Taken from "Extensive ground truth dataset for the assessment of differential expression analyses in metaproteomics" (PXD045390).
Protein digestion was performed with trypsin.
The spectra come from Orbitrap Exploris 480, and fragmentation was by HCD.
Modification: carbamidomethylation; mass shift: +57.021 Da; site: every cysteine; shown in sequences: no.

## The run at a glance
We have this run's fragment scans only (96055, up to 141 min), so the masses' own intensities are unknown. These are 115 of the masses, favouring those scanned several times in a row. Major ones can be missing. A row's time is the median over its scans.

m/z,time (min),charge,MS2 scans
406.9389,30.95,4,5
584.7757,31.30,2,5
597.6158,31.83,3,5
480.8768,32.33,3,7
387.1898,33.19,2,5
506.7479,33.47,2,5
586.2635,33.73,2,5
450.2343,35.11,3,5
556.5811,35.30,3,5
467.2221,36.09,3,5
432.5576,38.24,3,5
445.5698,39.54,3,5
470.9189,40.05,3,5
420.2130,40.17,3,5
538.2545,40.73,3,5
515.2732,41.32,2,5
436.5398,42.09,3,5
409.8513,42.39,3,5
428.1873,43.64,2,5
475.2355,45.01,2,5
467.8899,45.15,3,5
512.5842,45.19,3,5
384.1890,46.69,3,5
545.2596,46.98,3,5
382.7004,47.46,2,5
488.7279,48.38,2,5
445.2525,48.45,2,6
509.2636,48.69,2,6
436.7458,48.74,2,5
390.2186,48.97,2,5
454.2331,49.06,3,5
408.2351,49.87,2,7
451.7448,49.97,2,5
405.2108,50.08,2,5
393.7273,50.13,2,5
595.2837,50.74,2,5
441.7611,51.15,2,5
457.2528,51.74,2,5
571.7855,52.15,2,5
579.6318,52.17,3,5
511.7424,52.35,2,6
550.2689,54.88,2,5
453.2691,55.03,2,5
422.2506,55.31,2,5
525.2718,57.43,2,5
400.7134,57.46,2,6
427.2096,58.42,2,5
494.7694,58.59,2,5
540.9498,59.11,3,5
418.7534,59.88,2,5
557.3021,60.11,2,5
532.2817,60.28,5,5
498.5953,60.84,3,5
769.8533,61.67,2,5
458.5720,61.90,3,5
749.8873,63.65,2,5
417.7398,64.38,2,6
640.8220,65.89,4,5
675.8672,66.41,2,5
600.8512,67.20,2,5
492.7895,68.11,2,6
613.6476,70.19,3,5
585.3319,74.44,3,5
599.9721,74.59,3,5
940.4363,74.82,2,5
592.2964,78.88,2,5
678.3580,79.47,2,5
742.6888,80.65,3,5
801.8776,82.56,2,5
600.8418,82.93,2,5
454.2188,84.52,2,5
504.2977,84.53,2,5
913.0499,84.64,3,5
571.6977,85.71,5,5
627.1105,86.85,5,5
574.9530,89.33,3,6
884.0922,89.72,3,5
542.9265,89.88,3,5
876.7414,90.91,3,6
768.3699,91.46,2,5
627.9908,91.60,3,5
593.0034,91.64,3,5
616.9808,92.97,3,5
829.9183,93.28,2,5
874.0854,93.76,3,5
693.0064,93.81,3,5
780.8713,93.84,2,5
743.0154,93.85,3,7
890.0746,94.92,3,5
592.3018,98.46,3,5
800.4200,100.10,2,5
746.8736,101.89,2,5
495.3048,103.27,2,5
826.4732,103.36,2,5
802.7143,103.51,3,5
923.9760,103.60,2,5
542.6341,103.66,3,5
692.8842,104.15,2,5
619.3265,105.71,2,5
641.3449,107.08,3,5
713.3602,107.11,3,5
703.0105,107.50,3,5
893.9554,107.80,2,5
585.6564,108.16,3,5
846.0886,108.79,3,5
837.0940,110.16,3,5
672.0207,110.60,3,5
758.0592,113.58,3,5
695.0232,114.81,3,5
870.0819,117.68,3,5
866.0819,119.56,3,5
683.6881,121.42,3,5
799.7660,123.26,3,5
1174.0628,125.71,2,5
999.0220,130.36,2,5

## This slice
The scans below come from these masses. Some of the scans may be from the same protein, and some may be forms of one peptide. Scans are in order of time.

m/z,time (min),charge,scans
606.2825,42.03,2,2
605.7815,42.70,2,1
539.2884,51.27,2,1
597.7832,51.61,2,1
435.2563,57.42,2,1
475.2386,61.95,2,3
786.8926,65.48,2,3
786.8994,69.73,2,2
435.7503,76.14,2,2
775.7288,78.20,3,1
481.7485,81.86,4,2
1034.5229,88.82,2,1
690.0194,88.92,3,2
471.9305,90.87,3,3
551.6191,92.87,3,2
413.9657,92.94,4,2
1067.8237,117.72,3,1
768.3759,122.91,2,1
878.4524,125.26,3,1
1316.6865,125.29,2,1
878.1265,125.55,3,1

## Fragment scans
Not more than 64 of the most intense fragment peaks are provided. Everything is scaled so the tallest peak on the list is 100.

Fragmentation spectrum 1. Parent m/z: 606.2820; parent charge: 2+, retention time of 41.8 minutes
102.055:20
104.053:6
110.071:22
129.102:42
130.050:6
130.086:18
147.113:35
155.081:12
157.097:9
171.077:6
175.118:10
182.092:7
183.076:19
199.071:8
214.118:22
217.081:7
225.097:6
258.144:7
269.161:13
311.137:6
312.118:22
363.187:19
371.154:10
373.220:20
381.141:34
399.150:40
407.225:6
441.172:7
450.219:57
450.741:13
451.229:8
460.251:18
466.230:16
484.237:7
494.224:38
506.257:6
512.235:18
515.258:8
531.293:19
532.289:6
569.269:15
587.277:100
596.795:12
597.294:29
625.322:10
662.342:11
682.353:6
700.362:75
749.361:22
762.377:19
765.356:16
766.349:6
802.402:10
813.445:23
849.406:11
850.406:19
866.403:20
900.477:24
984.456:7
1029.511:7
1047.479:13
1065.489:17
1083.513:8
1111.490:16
Best hit: VGGMTSM[+15.9949]ASPTR as its M+1 isotope
Match confidence: 55%
Could also be: VGGM[+15.9949]TSMASPTR as its M+1 isotope, 45%
Localization is not certain.
From: GFO/IDH/MocA family oxidoreductase (RL2790, Q1MFJ4, Rhizobium johnstonii)
Peak annotations for the leading candidate: 129.102: a2+, 214.118: b3+, 373.220: y3+, 866.403: y8+, 531.293: y5+, 460.251: y4+, 765.356: y7+, 1111.490: y11+, 175.118: y1+, 802.402: y8-CH4SO+, 157.097: b2+, 104.053: Imm-M

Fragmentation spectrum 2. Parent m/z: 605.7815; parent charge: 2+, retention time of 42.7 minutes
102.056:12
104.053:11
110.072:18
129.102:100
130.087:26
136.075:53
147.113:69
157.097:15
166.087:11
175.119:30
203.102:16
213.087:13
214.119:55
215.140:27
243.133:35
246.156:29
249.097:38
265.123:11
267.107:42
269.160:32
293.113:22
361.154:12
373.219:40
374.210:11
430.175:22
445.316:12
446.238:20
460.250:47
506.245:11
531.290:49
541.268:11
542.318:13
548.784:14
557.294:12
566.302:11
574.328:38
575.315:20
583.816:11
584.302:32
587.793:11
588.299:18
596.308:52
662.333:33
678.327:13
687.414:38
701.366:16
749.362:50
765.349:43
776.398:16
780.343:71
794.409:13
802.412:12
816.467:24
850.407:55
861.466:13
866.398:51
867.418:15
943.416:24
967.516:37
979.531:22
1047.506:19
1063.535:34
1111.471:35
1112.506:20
Best hit: VGGM[+15.9949]TSMASPTR
Match confidence: 95%
Could also be: VGGMTSM[+15.9949]ASPTR, 5%
Localization is not certain.
From: GFO/IDH/MocA family oxidoreductase (RL2790, Q1MFJ4, Rhizobium johnstonii)
Peak annotations for the leading candidate: 129.102: a2+, 214.119: b3+, 850.407: y8+, 749.362: y7+, 531.290: y5+, 460.250: y4+, 373.219: y3+, 662.333: y6+, 175.119: y1+, 157.097: b2+, 361.154: b4+, 104.053: Imm-M

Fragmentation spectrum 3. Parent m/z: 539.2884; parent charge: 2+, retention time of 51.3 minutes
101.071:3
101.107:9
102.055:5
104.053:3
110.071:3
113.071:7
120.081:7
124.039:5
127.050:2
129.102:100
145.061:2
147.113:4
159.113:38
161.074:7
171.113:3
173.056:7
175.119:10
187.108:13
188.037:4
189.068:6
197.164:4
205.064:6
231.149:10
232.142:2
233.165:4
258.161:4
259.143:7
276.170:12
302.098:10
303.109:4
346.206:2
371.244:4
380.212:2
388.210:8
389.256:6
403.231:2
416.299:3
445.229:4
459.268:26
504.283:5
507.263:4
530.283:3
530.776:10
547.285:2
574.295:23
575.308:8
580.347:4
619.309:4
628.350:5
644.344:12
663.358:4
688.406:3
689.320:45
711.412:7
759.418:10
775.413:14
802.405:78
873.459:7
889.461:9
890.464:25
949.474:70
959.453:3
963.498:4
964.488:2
Best hit: KFIDDGGIGR
Match confidence: 99%
From: GFO/IDH/MocA family oxidoreductase (RL2790, Q1MFJ4, Rhizobium johnstonii)
Peak annotations: 802.405: y8+, 949.474: y9+, 689.320: y7+, 459.268: y5+, 574.295: y6+, 276.170: b2+, 175.119: y1+, 530.776: precursor-NH3++, 101.107: a1+, 120.081: Imm-F, 173.056: internal DG, 259.143: b2-NH3+, 389.256: b3+, 504.283: b4+, 258.161: b2-H2O+, 371.244: b3-H2O+, 619.309: b5+, 171.113: internal GI, 530.283: precursor-H2O++, 232.142: y2+, 145.061: internal DG-CO

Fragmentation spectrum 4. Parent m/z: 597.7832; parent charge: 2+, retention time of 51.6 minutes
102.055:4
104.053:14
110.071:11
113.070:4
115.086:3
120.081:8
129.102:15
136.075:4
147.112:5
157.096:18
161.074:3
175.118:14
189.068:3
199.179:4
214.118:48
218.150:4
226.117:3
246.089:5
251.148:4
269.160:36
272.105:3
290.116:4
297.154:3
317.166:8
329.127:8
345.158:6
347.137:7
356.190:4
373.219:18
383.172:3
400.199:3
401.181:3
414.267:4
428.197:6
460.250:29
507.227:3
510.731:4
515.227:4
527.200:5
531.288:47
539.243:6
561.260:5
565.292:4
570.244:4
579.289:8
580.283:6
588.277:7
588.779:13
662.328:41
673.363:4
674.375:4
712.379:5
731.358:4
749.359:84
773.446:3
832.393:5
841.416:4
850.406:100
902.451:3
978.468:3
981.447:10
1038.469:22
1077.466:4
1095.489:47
Against scan 2, the neutral mass is about 16.00 Da lighter. Recurring here: that scan's b3+, y1+, y3+, y4+, y5+, y6+, y7+ and y8+. Moved by the same mass: that scan's b4+ to 345.158.
Best hit: VGGMTSMASPTR
Match confidence: 99%
From: GFO/IDH/MocA family oxidoreductase (RL2790, Q1MFJ4, Rhizobium johnstonii)
Peak annotations: 850.406: y8+, 749.359: y7+, 214.118: b3+, 1095.489: y11+, 531.288: y5+, 662.328: y6+, 460.250: y4+, 1038.469: y10+, 373.219: y3+, 157.096: b2+, 129.102: a2+, 175.118: y1+, 104.053: Imm-M, 588.779: precursor-H2O++, 981.447: y9+, 317.166: a4+, 347.137: internal GGMT, 539.243: y11-H2O++, 428.197: b5-H2O+, 345.158: b4+, 832.393: y8-H2O+, 246.089: internal GGM, 510.731: y10-H2O++, 515.227: b6-H2O+, 356.190: y3-NH3+, 290.116: internal GMT, 161.074: internal GM-CO, 189.068: internal GM, 272.105: internal GMT-H2O

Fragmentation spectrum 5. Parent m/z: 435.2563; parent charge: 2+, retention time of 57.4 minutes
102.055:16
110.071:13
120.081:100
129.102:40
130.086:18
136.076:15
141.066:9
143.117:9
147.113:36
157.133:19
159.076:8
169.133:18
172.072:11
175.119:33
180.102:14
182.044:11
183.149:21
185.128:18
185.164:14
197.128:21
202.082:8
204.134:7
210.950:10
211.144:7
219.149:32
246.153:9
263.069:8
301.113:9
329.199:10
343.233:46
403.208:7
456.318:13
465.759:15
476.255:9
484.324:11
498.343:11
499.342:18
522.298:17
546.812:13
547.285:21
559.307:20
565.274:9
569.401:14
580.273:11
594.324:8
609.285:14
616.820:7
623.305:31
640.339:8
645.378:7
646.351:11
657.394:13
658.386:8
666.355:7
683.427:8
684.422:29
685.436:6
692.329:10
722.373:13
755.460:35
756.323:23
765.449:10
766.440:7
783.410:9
Best hit: NGEIIPVK
Match confidence: 99%
From: GFO/IDH/MocA family oxidoreductase (RL2790, Q1MFJ4, Rhizobium johnstonii)
Peak annotations: 343.233: y3+, 129.102: y1-H2O+, 147.113: y1+, 755.460: y7+, 130.086: y1-NH3+, 102.055: Imm-E, 569.401: y5+, 456.318: y4+, 172.072: b2+, 301.113: b3+

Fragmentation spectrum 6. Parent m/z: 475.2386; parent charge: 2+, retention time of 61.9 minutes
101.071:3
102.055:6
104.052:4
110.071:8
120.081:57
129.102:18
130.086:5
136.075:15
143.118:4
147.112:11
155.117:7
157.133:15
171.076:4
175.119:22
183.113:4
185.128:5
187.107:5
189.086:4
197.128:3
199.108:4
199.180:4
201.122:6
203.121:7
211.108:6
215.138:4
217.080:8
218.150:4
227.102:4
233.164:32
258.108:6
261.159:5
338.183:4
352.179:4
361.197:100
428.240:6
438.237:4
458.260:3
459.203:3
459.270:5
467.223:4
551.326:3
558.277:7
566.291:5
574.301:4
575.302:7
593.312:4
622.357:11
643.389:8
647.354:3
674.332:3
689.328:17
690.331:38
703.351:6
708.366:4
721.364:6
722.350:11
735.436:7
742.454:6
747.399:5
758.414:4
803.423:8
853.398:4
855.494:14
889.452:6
Compared with scan 3, the neutral mass is about 128.10 Da lighter. Shared peaks include scan 3's y1+, y5+, y6+ and y7+. Shifted by that mass: that scan's b3+ to 261.159 (b2+ here).
Best hit: FIDDGGIGR
Match confidence: 55%
From: GFO/IDH/MocA family oxidoreductase (RL2790, Q1MFJ4, Rhizobium johnstonii), if the peptide is right
Peak annotations: 120.081: Imm-F, 233.164: a2+, 175.119: y1+, 689.328: y7+, 459.270: y5+, 261.159: b2+, 574.301: y6+

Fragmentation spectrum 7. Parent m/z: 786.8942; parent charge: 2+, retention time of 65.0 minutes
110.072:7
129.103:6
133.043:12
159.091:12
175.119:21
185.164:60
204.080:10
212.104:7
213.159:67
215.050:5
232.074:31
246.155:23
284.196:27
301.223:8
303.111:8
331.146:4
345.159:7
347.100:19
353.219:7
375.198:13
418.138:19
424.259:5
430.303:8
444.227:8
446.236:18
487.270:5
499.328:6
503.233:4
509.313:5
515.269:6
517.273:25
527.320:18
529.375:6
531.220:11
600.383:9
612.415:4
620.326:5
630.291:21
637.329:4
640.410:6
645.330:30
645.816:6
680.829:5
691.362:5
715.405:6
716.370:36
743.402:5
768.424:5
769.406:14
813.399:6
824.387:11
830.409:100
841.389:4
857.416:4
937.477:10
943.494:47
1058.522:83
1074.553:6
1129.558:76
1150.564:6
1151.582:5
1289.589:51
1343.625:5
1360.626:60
Best hit: VLACADINAQAAEAR
Match confidence: 99%
From: GFO/IDH/MocA family oxidoreductase (RL2790, Q1MFJ4, Rhizobium johnstonii)
Peak annotations: 830.409: y8+, 1058.522: y10+, 1129.558: y11+, 213.159: b2+, 1360.626: y13+, 185.164: a2+, 1289.589: y12+, 943.494: y9+, 716.370: y7+, 232.074: internal AC, 645.330: y6+, 284.196: b3+, 517.273: y5+, 246.155: y2+, 175.119: y1+, 630.291: b6+, 347.100: internal CAD, 418.138: internal ACAD, 446.236: y4+, 375.198: y3+, 133.043: Imm-C(cam), 204.080: internal AC-CO, 303.111: internal ACA, 444.227: b4+, 345.159: internal LAC, 515.269: b5+, 487.270: a5+, 857.416: b8+

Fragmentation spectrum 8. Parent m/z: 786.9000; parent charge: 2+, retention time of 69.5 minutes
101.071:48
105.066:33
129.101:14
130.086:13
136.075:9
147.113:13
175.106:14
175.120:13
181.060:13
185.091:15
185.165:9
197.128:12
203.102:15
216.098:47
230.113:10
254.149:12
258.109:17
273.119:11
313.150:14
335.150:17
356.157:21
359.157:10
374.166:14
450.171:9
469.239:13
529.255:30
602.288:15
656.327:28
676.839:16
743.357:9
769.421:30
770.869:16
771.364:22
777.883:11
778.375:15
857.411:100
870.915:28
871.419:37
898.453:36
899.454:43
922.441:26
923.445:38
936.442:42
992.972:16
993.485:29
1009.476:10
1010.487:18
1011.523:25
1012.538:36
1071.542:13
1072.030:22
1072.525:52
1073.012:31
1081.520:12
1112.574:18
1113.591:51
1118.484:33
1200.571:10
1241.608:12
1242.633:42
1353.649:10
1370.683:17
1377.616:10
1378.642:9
Best hit: TTQETLELSTASYK as its M+1 isotope
Match confidence: 90%
From: Exported nodulation like protein (nodT2, Q1MCG5, Rhizobium johnstonii)
Peak annotations: 101.071: Imm-Q, 899.454: b8-NH3+, 898.453: y8+, 769.421: y7+, 656.327: y6+, 1011.523: y9+, 1112.574: y10+, 676.839: y12-NH3++, 203.102: b2+, 185.091: b2-H2O+, 129.101: y1-H2O+, 175.106: a2+, 313.150: b3-H2O+, 147.113: y1+, 130.086: y1-NH3+, 1241.608: y11+, 777.883: precursor-NH3++, 359.157: internal TQE, 136.075: Imm-Y

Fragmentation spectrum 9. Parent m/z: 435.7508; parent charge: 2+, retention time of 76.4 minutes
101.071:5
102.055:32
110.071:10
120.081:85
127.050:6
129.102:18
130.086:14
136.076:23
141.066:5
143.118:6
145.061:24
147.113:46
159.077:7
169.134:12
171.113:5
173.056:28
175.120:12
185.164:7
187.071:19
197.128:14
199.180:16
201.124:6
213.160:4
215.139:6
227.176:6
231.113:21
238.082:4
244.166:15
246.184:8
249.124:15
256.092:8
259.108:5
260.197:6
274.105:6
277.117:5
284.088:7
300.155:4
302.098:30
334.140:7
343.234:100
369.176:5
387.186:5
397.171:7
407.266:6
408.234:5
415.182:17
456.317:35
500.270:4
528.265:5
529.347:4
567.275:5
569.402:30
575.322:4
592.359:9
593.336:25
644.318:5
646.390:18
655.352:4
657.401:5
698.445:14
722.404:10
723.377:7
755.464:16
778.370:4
Relative to scan 5, the neutral mass is about 0.99 Da heavier. Recurring here: that scan's y1+, y3+, y4+, y5+ and y7+. Moved by the same mass: scan 5's b2+ to 173.056, b3+ to 302.098.
Best hit: N[+0.9840]GEIIPVK
Match confidence: 99%
From: GFO/IDH/MocA family oxidoreductase (RL2790, Q1MFJ4, Rhizobium johnstonii)
Peak annotations: 343.234: y3+, 147.113: y1+, 456.317: y4+, 102.055: Imm-E, 569.402: y5+, 302.098: b3+, 173.056: b2+, 145.061: a2+, 187.071: internal GE, 129.102: y1-H2O+, 415.182: b4+, 199.180: internal II-CO, 755.464: y7+, 197.128: internal PV, 130.086: y1-NH3+, 698.445: y6+, 169.134: internal PV-CO, 246.184: y2+, 397.171: b4-H2O+, 284.088: b3-H2O+, 159.077: internal GE-CO, 274.105: a3+, 227.176: internal II, 387.186: a4+, 528.265: b5+, 300.155: internal GEI, 500.270: a5+

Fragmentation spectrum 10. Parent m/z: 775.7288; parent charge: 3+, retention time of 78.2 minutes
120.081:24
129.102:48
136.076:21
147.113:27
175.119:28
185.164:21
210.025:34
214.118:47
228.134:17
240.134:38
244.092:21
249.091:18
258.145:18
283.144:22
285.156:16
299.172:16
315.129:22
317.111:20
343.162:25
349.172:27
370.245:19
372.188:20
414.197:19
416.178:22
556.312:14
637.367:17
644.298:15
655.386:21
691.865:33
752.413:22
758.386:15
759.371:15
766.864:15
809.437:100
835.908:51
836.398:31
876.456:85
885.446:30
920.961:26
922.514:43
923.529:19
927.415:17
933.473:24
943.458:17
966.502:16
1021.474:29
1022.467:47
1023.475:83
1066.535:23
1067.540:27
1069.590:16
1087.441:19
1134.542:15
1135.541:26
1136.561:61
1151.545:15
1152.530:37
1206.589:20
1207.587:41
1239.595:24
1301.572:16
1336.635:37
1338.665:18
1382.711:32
Best hit: EKNLAVGCAPDTFLGGAHQLAR
Match confidence: 99%
From: GFO/IDH/MocA family oxidoreductase (RL2790, Q1MFJ4, Rhizobium johnstonii)
Peak annotations: 809.437: y8+, 1023.475: b10-NH3+, 835.908: y16++, 922.514: y9+, 240.134: b2-H2O+, 691.865: y13++, 1382.711: y13+, 885.446: y17++, 175.119: y1+, 1067.540: b21-NH3++, 920.961: y18++, 120.081: Imm-F, 752.413: y7+, 655.386: b6+, 372.188: b3+, 258.145: b2+, 228.134: internal AVG, 943.458: b9+, 637.367: b6-H2O+, 299.172: internal NLA, 1069.590: y10+, 556.312: b5+

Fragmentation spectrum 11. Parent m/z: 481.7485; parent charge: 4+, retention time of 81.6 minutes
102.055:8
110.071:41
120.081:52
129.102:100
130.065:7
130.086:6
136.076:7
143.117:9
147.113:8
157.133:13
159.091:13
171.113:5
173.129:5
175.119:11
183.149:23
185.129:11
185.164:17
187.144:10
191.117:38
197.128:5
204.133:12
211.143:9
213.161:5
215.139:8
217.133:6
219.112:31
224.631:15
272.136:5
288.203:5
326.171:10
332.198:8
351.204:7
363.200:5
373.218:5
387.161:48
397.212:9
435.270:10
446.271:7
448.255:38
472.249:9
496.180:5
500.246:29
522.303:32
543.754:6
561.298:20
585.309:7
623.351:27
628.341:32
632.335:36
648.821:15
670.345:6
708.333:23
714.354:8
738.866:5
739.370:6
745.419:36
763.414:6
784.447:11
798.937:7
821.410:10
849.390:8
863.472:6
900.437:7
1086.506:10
Best hit: DRDIKPLDAWEHPFGK
Match confidence: 99%
From: GFO/IDH/MocA family oxidoreductase (RL2790, Q1MFJ4, Rhizobium johnstonii)
Peak annotations: 129.102: y1-H2O+, 120.081: Imm-F, 387.161: b3+, 110.071: Imm-H, 448.255: y4+, 628.341: b5+, 500.246: b4+, 224.631: y4++, 648.821: y11++, 159.091: Imm-W, 204.133: y2+, 1086.506: y9+, 326.171: internal PLD, 472.249: a4+, 147.113: y1+, 102.055: Imm-E, 714.354: y6+, 900.437: y7+, 351.204: y3+, 585.309: y5+, 130.086: y1-NH3+, 543.754: y9++, 739.370: b12++ iso1, 363.200: b6++, 738.866: b12++, 272.136: b2+
Probable co-eluting peptide: AFLADALSR, 2+, precursor 482.27. Ions: 175.119: y1+, 219.112: b2+, 332.198: b3+, 446.271: y4+, 561.298: y5+, 632.335: y6+, 745.419: y7+

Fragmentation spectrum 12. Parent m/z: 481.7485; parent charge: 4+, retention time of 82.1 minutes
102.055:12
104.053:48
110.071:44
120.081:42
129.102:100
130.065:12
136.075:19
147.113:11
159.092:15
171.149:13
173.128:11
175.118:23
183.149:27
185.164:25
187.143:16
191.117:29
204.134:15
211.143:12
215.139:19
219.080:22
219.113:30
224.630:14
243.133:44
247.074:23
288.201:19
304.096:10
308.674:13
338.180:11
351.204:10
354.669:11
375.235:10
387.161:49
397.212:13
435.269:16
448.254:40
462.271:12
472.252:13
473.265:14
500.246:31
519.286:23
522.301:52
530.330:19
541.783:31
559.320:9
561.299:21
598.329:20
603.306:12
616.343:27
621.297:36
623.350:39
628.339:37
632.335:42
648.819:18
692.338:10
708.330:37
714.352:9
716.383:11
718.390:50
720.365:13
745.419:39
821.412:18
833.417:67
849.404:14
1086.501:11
The same precursor as scan 11 and at about the same time. Recurring here: scan 11's y1+, y2+, y3+, y4+, y4++, y6+, y9+ and y11++.
Best hit: DRDIKPLDAWEHPFGK
Match confidence: 99%
From: GFO/IDH/MocA family oxidoreductase (RL2790, Q1MFJ4, Rhizobium johnstonii)
Peak annotations: 129.102: y1-H2O+, 387.161: b3+, 110.071: Imm-H, 120.081: Imm-F, 448.254: y4+, 628.339: b5+, 500.246: b4+, 648.819: y11++, 159.092: Imm-W, 204.134: y2+, 224.630: y4++, 472.252: a4+, 102.055: Imm-E, 147.113: y1+, 1086.501: y9+, 351.204: y3+, 714.352: y6+
Probable co-eluting peptide: MDGMELLR, 2+, precursor 482.73. Ions: 175.118: y1+, 247.074: b2+, 288.201: y2+, 304.096: b3+, 530.330: y4+, 718.390: y6+, 833.417: y7+

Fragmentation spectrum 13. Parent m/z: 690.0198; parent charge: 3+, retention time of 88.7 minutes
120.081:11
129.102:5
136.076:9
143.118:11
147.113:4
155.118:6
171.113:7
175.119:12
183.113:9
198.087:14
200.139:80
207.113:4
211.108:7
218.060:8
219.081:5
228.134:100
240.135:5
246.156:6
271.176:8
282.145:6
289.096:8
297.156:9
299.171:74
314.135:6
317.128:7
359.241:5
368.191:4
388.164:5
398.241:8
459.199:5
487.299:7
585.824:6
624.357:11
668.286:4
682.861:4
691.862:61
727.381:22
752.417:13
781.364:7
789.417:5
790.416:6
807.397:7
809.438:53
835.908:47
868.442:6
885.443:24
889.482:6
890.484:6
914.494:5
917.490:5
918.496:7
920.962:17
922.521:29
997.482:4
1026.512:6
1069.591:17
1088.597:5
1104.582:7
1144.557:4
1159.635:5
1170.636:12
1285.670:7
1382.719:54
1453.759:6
Against scan 10, the neutral mass is about 257.13 Da lighter. Shared peaks include that scan's y8+, y9+, y10+, y13+, y13++, y16++, y17++ and y18++.
Best hit: NLAVGCAPDTFLGGAHQLAR
Match confidence: 99%
From: GFO/IDH/MocA family oxidoreductase (RL2790, Q1MFJ4, Rhizobium johnstonii)
Peak annotations: 228.134: b2+, 200.139: a2+, 299.171: b3+, 691.862: y13++, 1382.719: y13+, 809.438: y8+, 835.908: y16++, 922.521: y9+, 885.443: y17++, 727.381: y14++, 920.962: y18++, 1069.591: y10+, 752.417: y7+, 175.119: y1+, 1170.636: y11+, 143.118: internal AV-CO, 120.081: Imm-F, 624.357: y5+, 289.096: internal GCA, 218.060: internal GC, 398.241: b4+, 271.176: a3+, 317.128: internal VGC, 807.397: y15++, 487.299: y4+, 211.108: b2-NH3+, 171.113: internal AV, 1285.670: y12+, 282.145: b3-NH3+, 314.135: internal PDT, 1453.759: y14+, 585.824: y11++, 246.156: y2+, 388.164: internal AVGC, 359.241: y3+, 682.861: y13-H2O++

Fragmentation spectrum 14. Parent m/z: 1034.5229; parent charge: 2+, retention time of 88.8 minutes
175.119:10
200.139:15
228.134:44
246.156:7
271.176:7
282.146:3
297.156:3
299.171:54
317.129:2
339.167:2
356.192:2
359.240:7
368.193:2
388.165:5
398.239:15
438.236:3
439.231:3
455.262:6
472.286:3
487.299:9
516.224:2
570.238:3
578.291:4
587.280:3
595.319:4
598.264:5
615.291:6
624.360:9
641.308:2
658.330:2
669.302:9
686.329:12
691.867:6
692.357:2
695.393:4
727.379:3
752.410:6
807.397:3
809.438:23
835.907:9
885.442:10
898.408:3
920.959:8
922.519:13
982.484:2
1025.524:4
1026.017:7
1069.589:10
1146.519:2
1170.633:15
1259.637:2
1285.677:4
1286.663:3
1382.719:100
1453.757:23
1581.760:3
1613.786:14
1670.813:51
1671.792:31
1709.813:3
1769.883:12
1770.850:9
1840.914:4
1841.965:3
The same neutral mass as scan 13, in a different charge state and at about the same time. Recurring here: that scan's y13+, y13++, y14+, y14++, y15++, y16++, y17++ and y18++.
Best hit: NLAVGCAPDTFLGGAHQLAR
Match confidence: 99%
From: GFO/IDH/MocA family oxidoreductase (RL2790, Q1MFJ4, Rhizobium johnstonii)
Peak annotations: 1382.719: y13+, 299.171: b3+, 1670.813: y16+, 228.134: b2+, 1453.757: y14+, 809.438: y8+, 1170.633: y11+, 398.239: b4+, 200.139: a2+, 1613.786: y15+, 922.519: y9+, 1769.883: y17+, 686.329: b7+, 175.119: y1+, 1069.589: y10+, 885.442: y17++, 669.302: b7-NH3+, 624.360: y5+, 835.907: y16++, 487.299: y4+, 920.959: y18++, 1026.017: precursor-NH3++, 246.156: y2+, 359.240: y3+, 271.176: a3+, 455.262: b5+, 752.410: y7+, 615.291: b6+, 691.867: y13++, 598.264: b6-NH3+, 388.165: internal AVGC, 1840.914: y18+, 1285.677: y12+, 1025.524: precursor-H2O++, 695.393: y6+, 1581.760: b16+, 807.397: y15++, 1709.813: b17+, 282.146: b3-NH3+, 438.236: b5-NH3+, 727.379: y14++, 898.408: b9+, 658.330: a7+, 1146.519: b11+, 317.129: internal VGC

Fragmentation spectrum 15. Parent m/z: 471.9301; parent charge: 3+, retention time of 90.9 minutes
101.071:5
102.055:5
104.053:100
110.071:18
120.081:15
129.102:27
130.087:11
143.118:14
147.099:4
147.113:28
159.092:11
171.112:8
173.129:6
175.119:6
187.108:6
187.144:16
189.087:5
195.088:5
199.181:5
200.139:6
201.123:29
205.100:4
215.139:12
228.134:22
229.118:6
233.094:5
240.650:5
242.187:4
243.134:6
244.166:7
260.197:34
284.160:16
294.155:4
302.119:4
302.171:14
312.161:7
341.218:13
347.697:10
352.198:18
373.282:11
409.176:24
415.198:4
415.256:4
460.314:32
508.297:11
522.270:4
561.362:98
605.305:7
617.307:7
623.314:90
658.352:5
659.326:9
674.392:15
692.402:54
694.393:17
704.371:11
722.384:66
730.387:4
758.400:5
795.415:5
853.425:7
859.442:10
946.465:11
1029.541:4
Best hit: TLHGVDVMTSILK
Match confidence: 99%
From: GFO/IDH/MocA family oxidoreductase (RL2790, Q1MFJ4, Rhizobium johnstonii)
Peak annotations: 104.053: Imm-M, 561.362: y5+, 623.314: b6+, 722.384: b7+, 692.402: y6+, 260.197: y2+, 460.314: y4+, 201.123: internal SI, 147.113: y1+, 129.102: y1-H2O+, 352.198: b3+, 110.071: Imm-H, 694.393: a7+, 284.160: internal TSI-H2O, 187.144: y3++, 674.392: y6-H2O+, 302.171: internal TSI, 215.139: b2+, 130.087: y1-NH3+, 373.282: y3+, 704.371: b7-H2O+, 853.425: b8+, 605.305: b6-H2O+, 312.161: b6++, 173.129: internal SI-CO, 189.087: internal TS, 195.088: internal HG, 233.094: internal MT, 242.187: y2-H2O+, 415.256: internal TSIL, 205.100: internal MT-CO, 294.155: internal HGV

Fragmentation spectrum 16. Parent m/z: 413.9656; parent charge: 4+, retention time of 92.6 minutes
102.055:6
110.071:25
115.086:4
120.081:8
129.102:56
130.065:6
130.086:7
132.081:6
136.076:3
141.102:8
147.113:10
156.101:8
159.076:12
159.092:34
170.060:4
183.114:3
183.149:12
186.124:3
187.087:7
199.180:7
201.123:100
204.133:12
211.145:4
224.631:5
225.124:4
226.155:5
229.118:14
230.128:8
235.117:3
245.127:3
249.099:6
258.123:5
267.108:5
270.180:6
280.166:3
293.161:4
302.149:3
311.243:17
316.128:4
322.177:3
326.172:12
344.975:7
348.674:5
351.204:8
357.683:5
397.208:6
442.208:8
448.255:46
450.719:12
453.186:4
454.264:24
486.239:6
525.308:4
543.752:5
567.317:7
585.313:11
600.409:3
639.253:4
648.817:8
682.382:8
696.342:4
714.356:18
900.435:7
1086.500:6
Against scan 11, the neutral mass is about 271.13 Da lighter. The peaks in common include scan 11's y4+, y4++, y5+, y6+, y7+, y9+, y9++ and y11++. Moved by the same mass: that scan's b4+ to 229.118 (b2+ here).
Best hit: DIKPLDAWEHPFGK
Match confidence: 99%
From: GFO/IDH/MocA family oxidoreductase (RL2790, Q1MFJ4, Rhizobium johnstonii)
Peak annotations: 201.123: a2+, 129.102: y1-H2O+, 448.255: y4+, 159.092: Imm-W, 110.071: Imm-H, 454.264: b4+, 714.356: y6+, 229.118: b2+, 204.133: y2+, 326.172: internal PLD, 183.149: internal PL-CO, 450.719: y7++, 585.313: y5+, 147.113: y1+, 682.382: b6+, 648.817: y11++, 351.204: y3+, 442.208: y7-NH3++, 120.081: Imm-F, 230.128: internal AW-CO, 130.086: y1-NH3+, 900.435: y7+, 486.239: y8++, 249.099: internal EH-H2O, 397.208: internal PLDA, 102.055: Imm-E, 1086.500: y9+, 258.123: internal AW, 267.108: internal EH, 357.683: y6++, 226.155: internal KP, 224.631: y4++, 543.752: y9++, 348.674: y6-H2O++, 453.186: internal WEH, 211.145: internal PL, 316.128: internal WE, 293.161: y5++, 696.342: y6-H2O+, 186.124: y2-H2O+, 302.149: internal PFG, 245.127: internal PF, 235.117: internal HP

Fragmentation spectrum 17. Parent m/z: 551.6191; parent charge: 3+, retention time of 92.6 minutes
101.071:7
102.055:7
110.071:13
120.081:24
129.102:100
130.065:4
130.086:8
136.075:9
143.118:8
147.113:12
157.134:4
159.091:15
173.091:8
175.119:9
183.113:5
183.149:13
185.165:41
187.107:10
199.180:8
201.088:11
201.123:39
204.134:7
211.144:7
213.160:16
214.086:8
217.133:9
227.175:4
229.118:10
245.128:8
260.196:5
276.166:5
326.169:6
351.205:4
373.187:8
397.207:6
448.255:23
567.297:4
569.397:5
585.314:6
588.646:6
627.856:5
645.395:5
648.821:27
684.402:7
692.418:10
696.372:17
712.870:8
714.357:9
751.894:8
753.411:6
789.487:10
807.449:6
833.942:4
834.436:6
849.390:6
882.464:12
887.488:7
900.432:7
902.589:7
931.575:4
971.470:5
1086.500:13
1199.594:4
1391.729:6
Same neutral mass as scan 16, at another charge and at about the same time. The peaks in common include scan 16's y2+, y3+, y4+, y5+, y6+, y7+, y9+ and y11++.
Best hit: DIKPLDAWEHPFGK
Match confidence: 99%
From: GFO/IDH/MocA family oxidoreductase (RL2790, Q1MFJ4, Rhizobium johnstonii)
Peak annotations: 129.102: y1-H2O+, 201.123: a2+, 648.821: y11++, 120.081: Imm-F, 448.255: y4+, 159.091: Imm-W, 110.071: Imm-H, 1086.500: y9+, 147.113: y1+, 187.107: y2-NH3+, 229.118: b2+, 714.357: y6+, 712.870: y12++, 130.086: y1-NH3+, 204.134: y2+, 102.055: Imm-E, 900.432: y7+, 585.314: y5+, 326.169: internal PLD, 397.207: internal PLDA, 753.411: b7+, 971.470: y8+, 351.205: y3+, 1199.594: y10+

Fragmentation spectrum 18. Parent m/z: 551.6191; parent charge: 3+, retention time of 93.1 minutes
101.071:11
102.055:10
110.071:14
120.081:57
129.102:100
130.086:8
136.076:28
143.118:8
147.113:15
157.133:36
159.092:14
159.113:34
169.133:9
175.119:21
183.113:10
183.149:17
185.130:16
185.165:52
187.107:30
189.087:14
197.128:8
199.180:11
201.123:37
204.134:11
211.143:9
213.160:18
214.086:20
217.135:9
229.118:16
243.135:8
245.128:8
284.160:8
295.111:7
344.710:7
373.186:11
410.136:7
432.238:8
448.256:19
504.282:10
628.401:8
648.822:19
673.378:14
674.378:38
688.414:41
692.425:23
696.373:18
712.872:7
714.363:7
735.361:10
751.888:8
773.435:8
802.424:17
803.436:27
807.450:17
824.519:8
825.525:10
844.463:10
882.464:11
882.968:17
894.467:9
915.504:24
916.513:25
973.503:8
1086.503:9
Same precursor as scan 17 and at about the same time. Recurring here: scan 17's b2+, y1+, y2+, y4+, y6+, y9+, y11++ and y12++.
Best hit: DIKPLDAWEHPFGK
Match confidence: 98%
From: GFO/IDH/MocA family oxidoreductase (RL2790, Q1MFJ4, Rhizobium johnstonii)
Peak annotations: 129.102: y1-H2O+, 120.081: Imm-F, 201.123: a2+, 187.107: y2-NH3+, 448.256: y4+, 648.822: y11++, 229.118: b2+, 147.113: y1+, 159.092: Imm-W, 110.071: Imm-H, 204.134: y2+, 102.055: Imm-E, 1086.503: y9+, 130.086: y1-NH3+, 714.363: y6+, 712.872: y12++

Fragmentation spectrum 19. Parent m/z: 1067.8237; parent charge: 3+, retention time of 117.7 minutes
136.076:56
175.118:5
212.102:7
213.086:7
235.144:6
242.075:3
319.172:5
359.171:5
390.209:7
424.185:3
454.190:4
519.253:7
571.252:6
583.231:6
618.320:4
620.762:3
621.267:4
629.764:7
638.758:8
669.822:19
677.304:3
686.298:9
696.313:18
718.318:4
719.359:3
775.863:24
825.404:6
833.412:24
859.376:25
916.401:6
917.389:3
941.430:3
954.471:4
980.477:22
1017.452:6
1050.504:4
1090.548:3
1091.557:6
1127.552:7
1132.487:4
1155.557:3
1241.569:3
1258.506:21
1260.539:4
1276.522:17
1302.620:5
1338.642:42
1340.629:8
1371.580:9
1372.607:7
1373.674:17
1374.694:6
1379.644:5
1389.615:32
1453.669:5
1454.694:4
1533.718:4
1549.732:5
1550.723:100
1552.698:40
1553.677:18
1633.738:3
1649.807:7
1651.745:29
Best hit: HANMELYGTDGSLYVPDPNFFGGTVEASGR
Match confidence: 99%
From: GFO/IDH/MocA family oxidoreductase (RL2790, Q1MFJ4, Rhizobium johnstonii)
Peak annotations: 1550.723: y15+, 136.076: Imm-Y, 1338.642: y13+, 1552.698: b14+, 1389.615: b13+, 1651.745: b15+, 859.376: b7+, 775.863: y15++, 833.412: y9+, 980.477: y10+, 1258.506: b12-H2O+, 669.822: y13++, 696.313: b6+, 1276.522: b12+, 1371.580: b13-H2O+, 686.298: b13-H2O++, 638.758: b12++, 519.253: y5+, 1372.607: b13-NH3+, 629.764: b12-H2O++, 212.102: internal PN, 1127.552: y11+, 213.086: internal PD, 390.209: y4+, 1649.807: y16+, 1017.452: b9+, 571.252: internal PDPNF, 825.404: y16++, 916.401: b8+, 583.231: b5+, 319.172: y3+, 175.118: y1+, 359.171: internal PNF, 1453.669: y14+, 1132.487: b10+, 718.318: internal PDPNFF, 954.471: y18-H2O++, 454.190: b4+, 618.320: y6+, 1533.718: y15-NH3+, 1633.738: b15-H2O+, 1241.569: y12+, 719.359: y7+, 424.185: internal PDPN

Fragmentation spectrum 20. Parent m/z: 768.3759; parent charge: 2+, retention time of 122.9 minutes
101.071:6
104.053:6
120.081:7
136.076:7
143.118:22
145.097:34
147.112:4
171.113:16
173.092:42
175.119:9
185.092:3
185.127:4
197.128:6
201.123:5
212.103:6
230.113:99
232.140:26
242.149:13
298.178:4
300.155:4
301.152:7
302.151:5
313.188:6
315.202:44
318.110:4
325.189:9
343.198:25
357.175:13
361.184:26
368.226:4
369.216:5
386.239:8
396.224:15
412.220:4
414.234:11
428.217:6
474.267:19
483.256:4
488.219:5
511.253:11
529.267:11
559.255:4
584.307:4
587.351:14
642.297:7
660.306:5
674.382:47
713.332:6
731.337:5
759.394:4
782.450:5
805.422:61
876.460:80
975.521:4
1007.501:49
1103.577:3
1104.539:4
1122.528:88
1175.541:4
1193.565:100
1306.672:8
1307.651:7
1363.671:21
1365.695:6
Best hit: TAGLADMAMSLIEGR
Match confidence: 99%
From: GFO/IDH/MocA family oxidoreductase (RL2790, Q1MFJ4, Rhizobium johnstonii)
Peak annotations: 1193.565: y11+, 230.113: b3+, 1122.528: y10+, 876.460: y8+, 805.422: y7+, 1007.501: y9+, 674.382: y6+, 315.202: a4+, 173.092: b2+, 145.097: a2+, 361.184: y3+, 232.140: y2+, 343.198: b4+, 143.118: internal GL-CO, 1363.671: y13+, 474.267: y4+, 171.113: internal GL, 396.224: b5-H2O+, 587.351: y5+, 242.149: internal AGL, 357.175: internal GLAD, 414.234: b5+, 511.253: b6-H2O+, 529.267: b6+, 175.119: y1+, 325.189: b4-H2O+, 386.239: a5+, 642.297: b7-H2O+, 104.053: Imm-M, 313.188: internal AGLA, 212.103: b3-H2O+, 713.332: b8-H2O+, 660.306: b7+, 731.337: b8+, 201.123: internal SL, 318.110: internal ADM, 300.155: internal LAD, 185.127: internal LA

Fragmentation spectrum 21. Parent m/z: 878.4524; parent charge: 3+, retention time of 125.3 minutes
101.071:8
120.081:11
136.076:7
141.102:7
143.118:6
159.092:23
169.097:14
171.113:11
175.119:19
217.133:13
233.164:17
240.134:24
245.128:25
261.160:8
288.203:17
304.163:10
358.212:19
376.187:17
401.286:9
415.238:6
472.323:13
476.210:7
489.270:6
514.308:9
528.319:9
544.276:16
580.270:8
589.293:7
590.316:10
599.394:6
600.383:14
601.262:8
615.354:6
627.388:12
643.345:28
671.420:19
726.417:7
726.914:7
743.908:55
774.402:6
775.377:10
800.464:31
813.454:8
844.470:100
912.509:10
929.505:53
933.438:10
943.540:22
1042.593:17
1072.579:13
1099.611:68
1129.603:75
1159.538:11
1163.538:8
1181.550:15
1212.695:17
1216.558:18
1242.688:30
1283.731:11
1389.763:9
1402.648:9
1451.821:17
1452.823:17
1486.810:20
Best hit: FIDLTTTCTQPAALGIEEAQALLR as its M+1 isotope
Match confidence: 90%
From: GFO/IDH/MocA family oxidoreductase (RL2790, Q1MFJ4, Rhizobium johnstonii)
Peak annotations: 1099.611: y10+, 929.505: y8+, 800.464: y7+, 240.134: internal PAA, 671.420: y6+, 175.119: y1+, 1042.593: y9+, 1212.695: y11+, 1452.823: y14+ iso1, 233.164: a2+, 376.187: b3+, 1451.821: y14+, 288.203: y2+, 1181.550: b10+, 600.383: y5+, 472.323: y4+, 1283.731: y12+, 120.081: Imm-F, 590.316: b5+, 401.286: y3+, 261.160: b2+, 1163.538: b10-H2O+, 101.071: Imm-Q, 726.914: y14++ iso1, 726.417: y14++, 489.270: b4+, 774.402: b7-H2O+

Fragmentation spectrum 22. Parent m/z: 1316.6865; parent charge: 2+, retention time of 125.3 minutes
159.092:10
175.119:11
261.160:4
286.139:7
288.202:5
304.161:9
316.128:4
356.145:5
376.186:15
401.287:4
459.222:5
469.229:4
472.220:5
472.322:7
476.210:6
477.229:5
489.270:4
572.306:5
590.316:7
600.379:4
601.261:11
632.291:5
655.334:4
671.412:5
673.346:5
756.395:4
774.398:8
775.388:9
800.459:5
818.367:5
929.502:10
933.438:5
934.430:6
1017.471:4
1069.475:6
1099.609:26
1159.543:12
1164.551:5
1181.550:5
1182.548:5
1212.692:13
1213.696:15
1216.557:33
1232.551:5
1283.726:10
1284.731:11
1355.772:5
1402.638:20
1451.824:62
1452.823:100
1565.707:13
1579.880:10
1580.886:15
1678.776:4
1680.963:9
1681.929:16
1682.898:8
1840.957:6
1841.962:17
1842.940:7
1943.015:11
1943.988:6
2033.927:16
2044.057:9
Best hit: FIDLTTTCTQPAALGIEEAQALLR
Match confidence: 99%
From: GFO/IDH/MocA family oxidoreductase (RL2790, Q1MFJ4, Rhizobium johnstonii)
Peak annotations: 1452.823: y14+ iso1, 1451.824: y14+, 1099.609: y10+, 376.186: b3+, 1580.886: y15+ iso1, 1213.696: y11+ iso1, 1212.692: y11+, 175.119: y1+, 1284.731: y12+ iso1, 929.502: y8+, 1579.880: y15+, 1283.726: y12+, 774.398: b7-H2O+, 590.316: b5+, 472.322: y4+, 1840.957: y17+, 934.430: b8-H2O+, 288.202: y2+, 673.346: b6-H2O+, 671.412: y6+, 572.306: b5-H2O+, 1182.548: b10+ iso1, 800.459: y7+, 1181.550: b10+, 489.270: b4+, 261.160: b2+, 600.379: y5+, 401.287: y3+
Probable co-eluting peptide: ADVWEPEELYWGPEGTWLGDER, 2+, precursor 1317.59. Ions: 286.139: b3+, 304.161: y2+, 472.220: b4+, 476.210: y4+, 601.261: b5+, 933.438: y8+, 1069.475: b9+, 1216.557: y11+, 1232.551: b10+, 1402.638: y12+, 1565.707: y13+, 1678.776: y14+, 2033.927: y17+

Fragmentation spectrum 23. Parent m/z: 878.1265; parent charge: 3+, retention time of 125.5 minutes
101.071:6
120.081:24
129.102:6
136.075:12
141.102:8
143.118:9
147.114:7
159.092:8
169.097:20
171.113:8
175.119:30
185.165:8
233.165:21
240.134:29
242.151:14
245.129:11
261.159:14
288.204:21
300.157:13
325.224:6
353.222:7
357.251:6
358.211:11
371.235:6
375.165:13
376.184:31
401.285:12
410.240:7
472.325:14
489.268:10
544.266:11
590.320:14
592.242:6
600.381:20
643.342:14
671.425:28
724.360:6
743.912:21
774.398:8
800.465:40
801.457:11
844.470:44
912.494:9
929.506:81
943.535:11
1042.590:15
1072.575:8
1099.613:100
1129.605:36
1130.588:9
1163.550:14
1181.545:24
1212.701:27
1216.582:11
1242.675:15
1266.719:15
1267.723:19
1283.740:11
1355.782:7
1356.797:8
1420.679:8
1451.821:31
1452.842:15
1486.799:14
The same neutral mass as scan 22, at another charge and at about the same time. Shared peaks include that scan's y5+, y6+, y7+, y8+, y10+, y11+, y12+ and y14+.
Best hit: FIDLTTTCTQPAALGIEEAQALLR
Match confidence: 99%
From: GFO/IDH/MocA family oxidoreductase (RL2790, Q1MFJ4, Rhizobium johnstonii)
Peak annotations: 1099.613: y10+, 929.506: y8+, 800.465: y7+, 376.184: b3+, 1451.821: y14+, 175.119: y1+, 240.134: internal PAA, 671.425: y6+, 1212.701: y11+, 120.081: Imm-F, 1181.545: b10+, 233.165: a2+, 288.204: y2+, 169.097: internal PA, 600.381: y5+, 1267.723: y12-NH3+ iso1, 1042.590: y9+, 1266.719: y12-NH3+, 590.320: b5+, 242.151: internal ALG, 1163.550: b10-H2O+, 472.325: y4+, 261.159: b2+, 300.157: internal GIE, 401.285: y3+, 1283.740: y12+, 489.268: b4+, 143.118: internal LG-CO, 912.494: y8-NH3+, 141.102: internal PA-CO, 171.113: internal LG, 774.398: b7-H2O+, 1420.679: b13+, 1072.575: y20++, 410.240: internal PAALG, 353.222: internal PAAL, 101.071: Imm-Q

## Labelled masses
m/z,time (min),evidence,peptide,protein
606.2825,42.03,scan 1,VGGMTSM[+15.9949]ASPTR as its M+1 isotope (site uncertain),GFO/IDH/MocA family oxidoreductase (Q1MFJ4)
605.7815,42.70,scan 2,VGGM[+15.9949]TSMASPTR (site uncertain),GFO/IDH/MocA family oxidoreductase (Q1MFJ4)
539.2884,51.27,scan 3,KFIDDGGIGR,GFO/IDH/MocA family oxidoreductase (Q1MFJ4)
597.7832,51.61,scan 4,VGGMTSMASPTR,GFO/IDH/MocA family oxidoreductase (Q1MFJ4)
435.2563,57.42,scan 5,NGEIIPVK,GFO/IDH/MocA family oxidoreductase (Q1MFJ4)
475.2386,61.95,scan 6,FIDDGGIGR (uncertain),"GFO/IDH/MocA family oxidoreductase (Q1MFJ4), if the peptide is right"
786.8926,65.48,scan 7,VLACADINAQAAEAR,GFO/IDH/MocA family oxidoreductase (Q1MFJ4)
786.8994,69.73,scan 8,TTQETLELSTASYK as its M+1 isotope,nodT2
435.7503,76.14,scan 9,N[+0.9840]GEIIPVK,GFO/IDH/MocA family oxidoreductase (Q1MFJ4)
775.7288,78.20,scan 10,EKNLAVGCAPDTFLGGAHQLAR,GFO/IDH/MocA family oxidoreductase (Q1MFJ4)
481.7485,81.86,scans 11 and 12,DRDIKPLDAWEHPFGK,GFO/IDH/MocA family oxidoreductase (Q1MFJ4)
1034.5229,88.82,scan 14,NLAVGCAPDTFLGGAHQLAR,GFO/IDH/MocA family oxidoreductase (Q1MFJ4)
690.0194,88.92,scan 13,NLAVGCAPDTFLGGAHQLAR,GFO/IDH/MocA family oxidoreductase (Q1MFJ4)
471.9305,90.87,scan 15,TLHGVDVMTSILK,GFO/IDH/MocA family oxidoreductase (Q1MFJ4)
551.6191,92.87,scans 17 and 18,DIKPLDAWEHPFGK,GFO/IDH/MocA family oxidoreductase (Q1MFJ4)
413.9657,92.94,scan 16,DIKPLDAWEHPFGK,GFO/IDH/MocA family oxidoreductase (Q1MFJ4)
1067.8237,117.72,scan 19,HANMELYGTDGSLYVPDPNFFGGTVEASGR,GFO/IDH/MocA family oxidoreductase (Q1MFJ4)
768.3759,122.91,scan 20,TAGLADMAMSLIEGR,GFO/IDH/MocA family oxidoreductase (Q1MFJ4)
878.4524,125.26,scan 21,FIDLTTTCTQPAALGIEEAQALLR as its M+1 isotope,GFO/IDH/MocA family oxidoreductase (Q1MFJ4)
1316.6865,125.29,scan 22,FIDLTTTCTQPAALGIEEAQALLR,GFO/IDH/MocA family oxidoreductase (Q1MFJ4)
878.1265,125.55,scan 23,FIDLTTTCTQPAALGIEEAQALLR,GFO/IDH/MocA family oxidoreductase (Q1MFJ4)

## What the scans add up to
- Scans 1, 2, 3, 4, 5, 7, 9, 10, 11, 12, 13, 14, 15, 16, 17, 18, 19, 20, 21, 22 and 23: 12 peptides of GFO/IDH/MocA family oxidoreductase (RL2790, Q1MFJ4, Rhizobium johnstonii). These scans cover residues 31-45, 113-144, 196-207, 215-222, 252-297, 312-326, 335-347 and 354-377 of its 377 residues. Scan 6 may belong here too.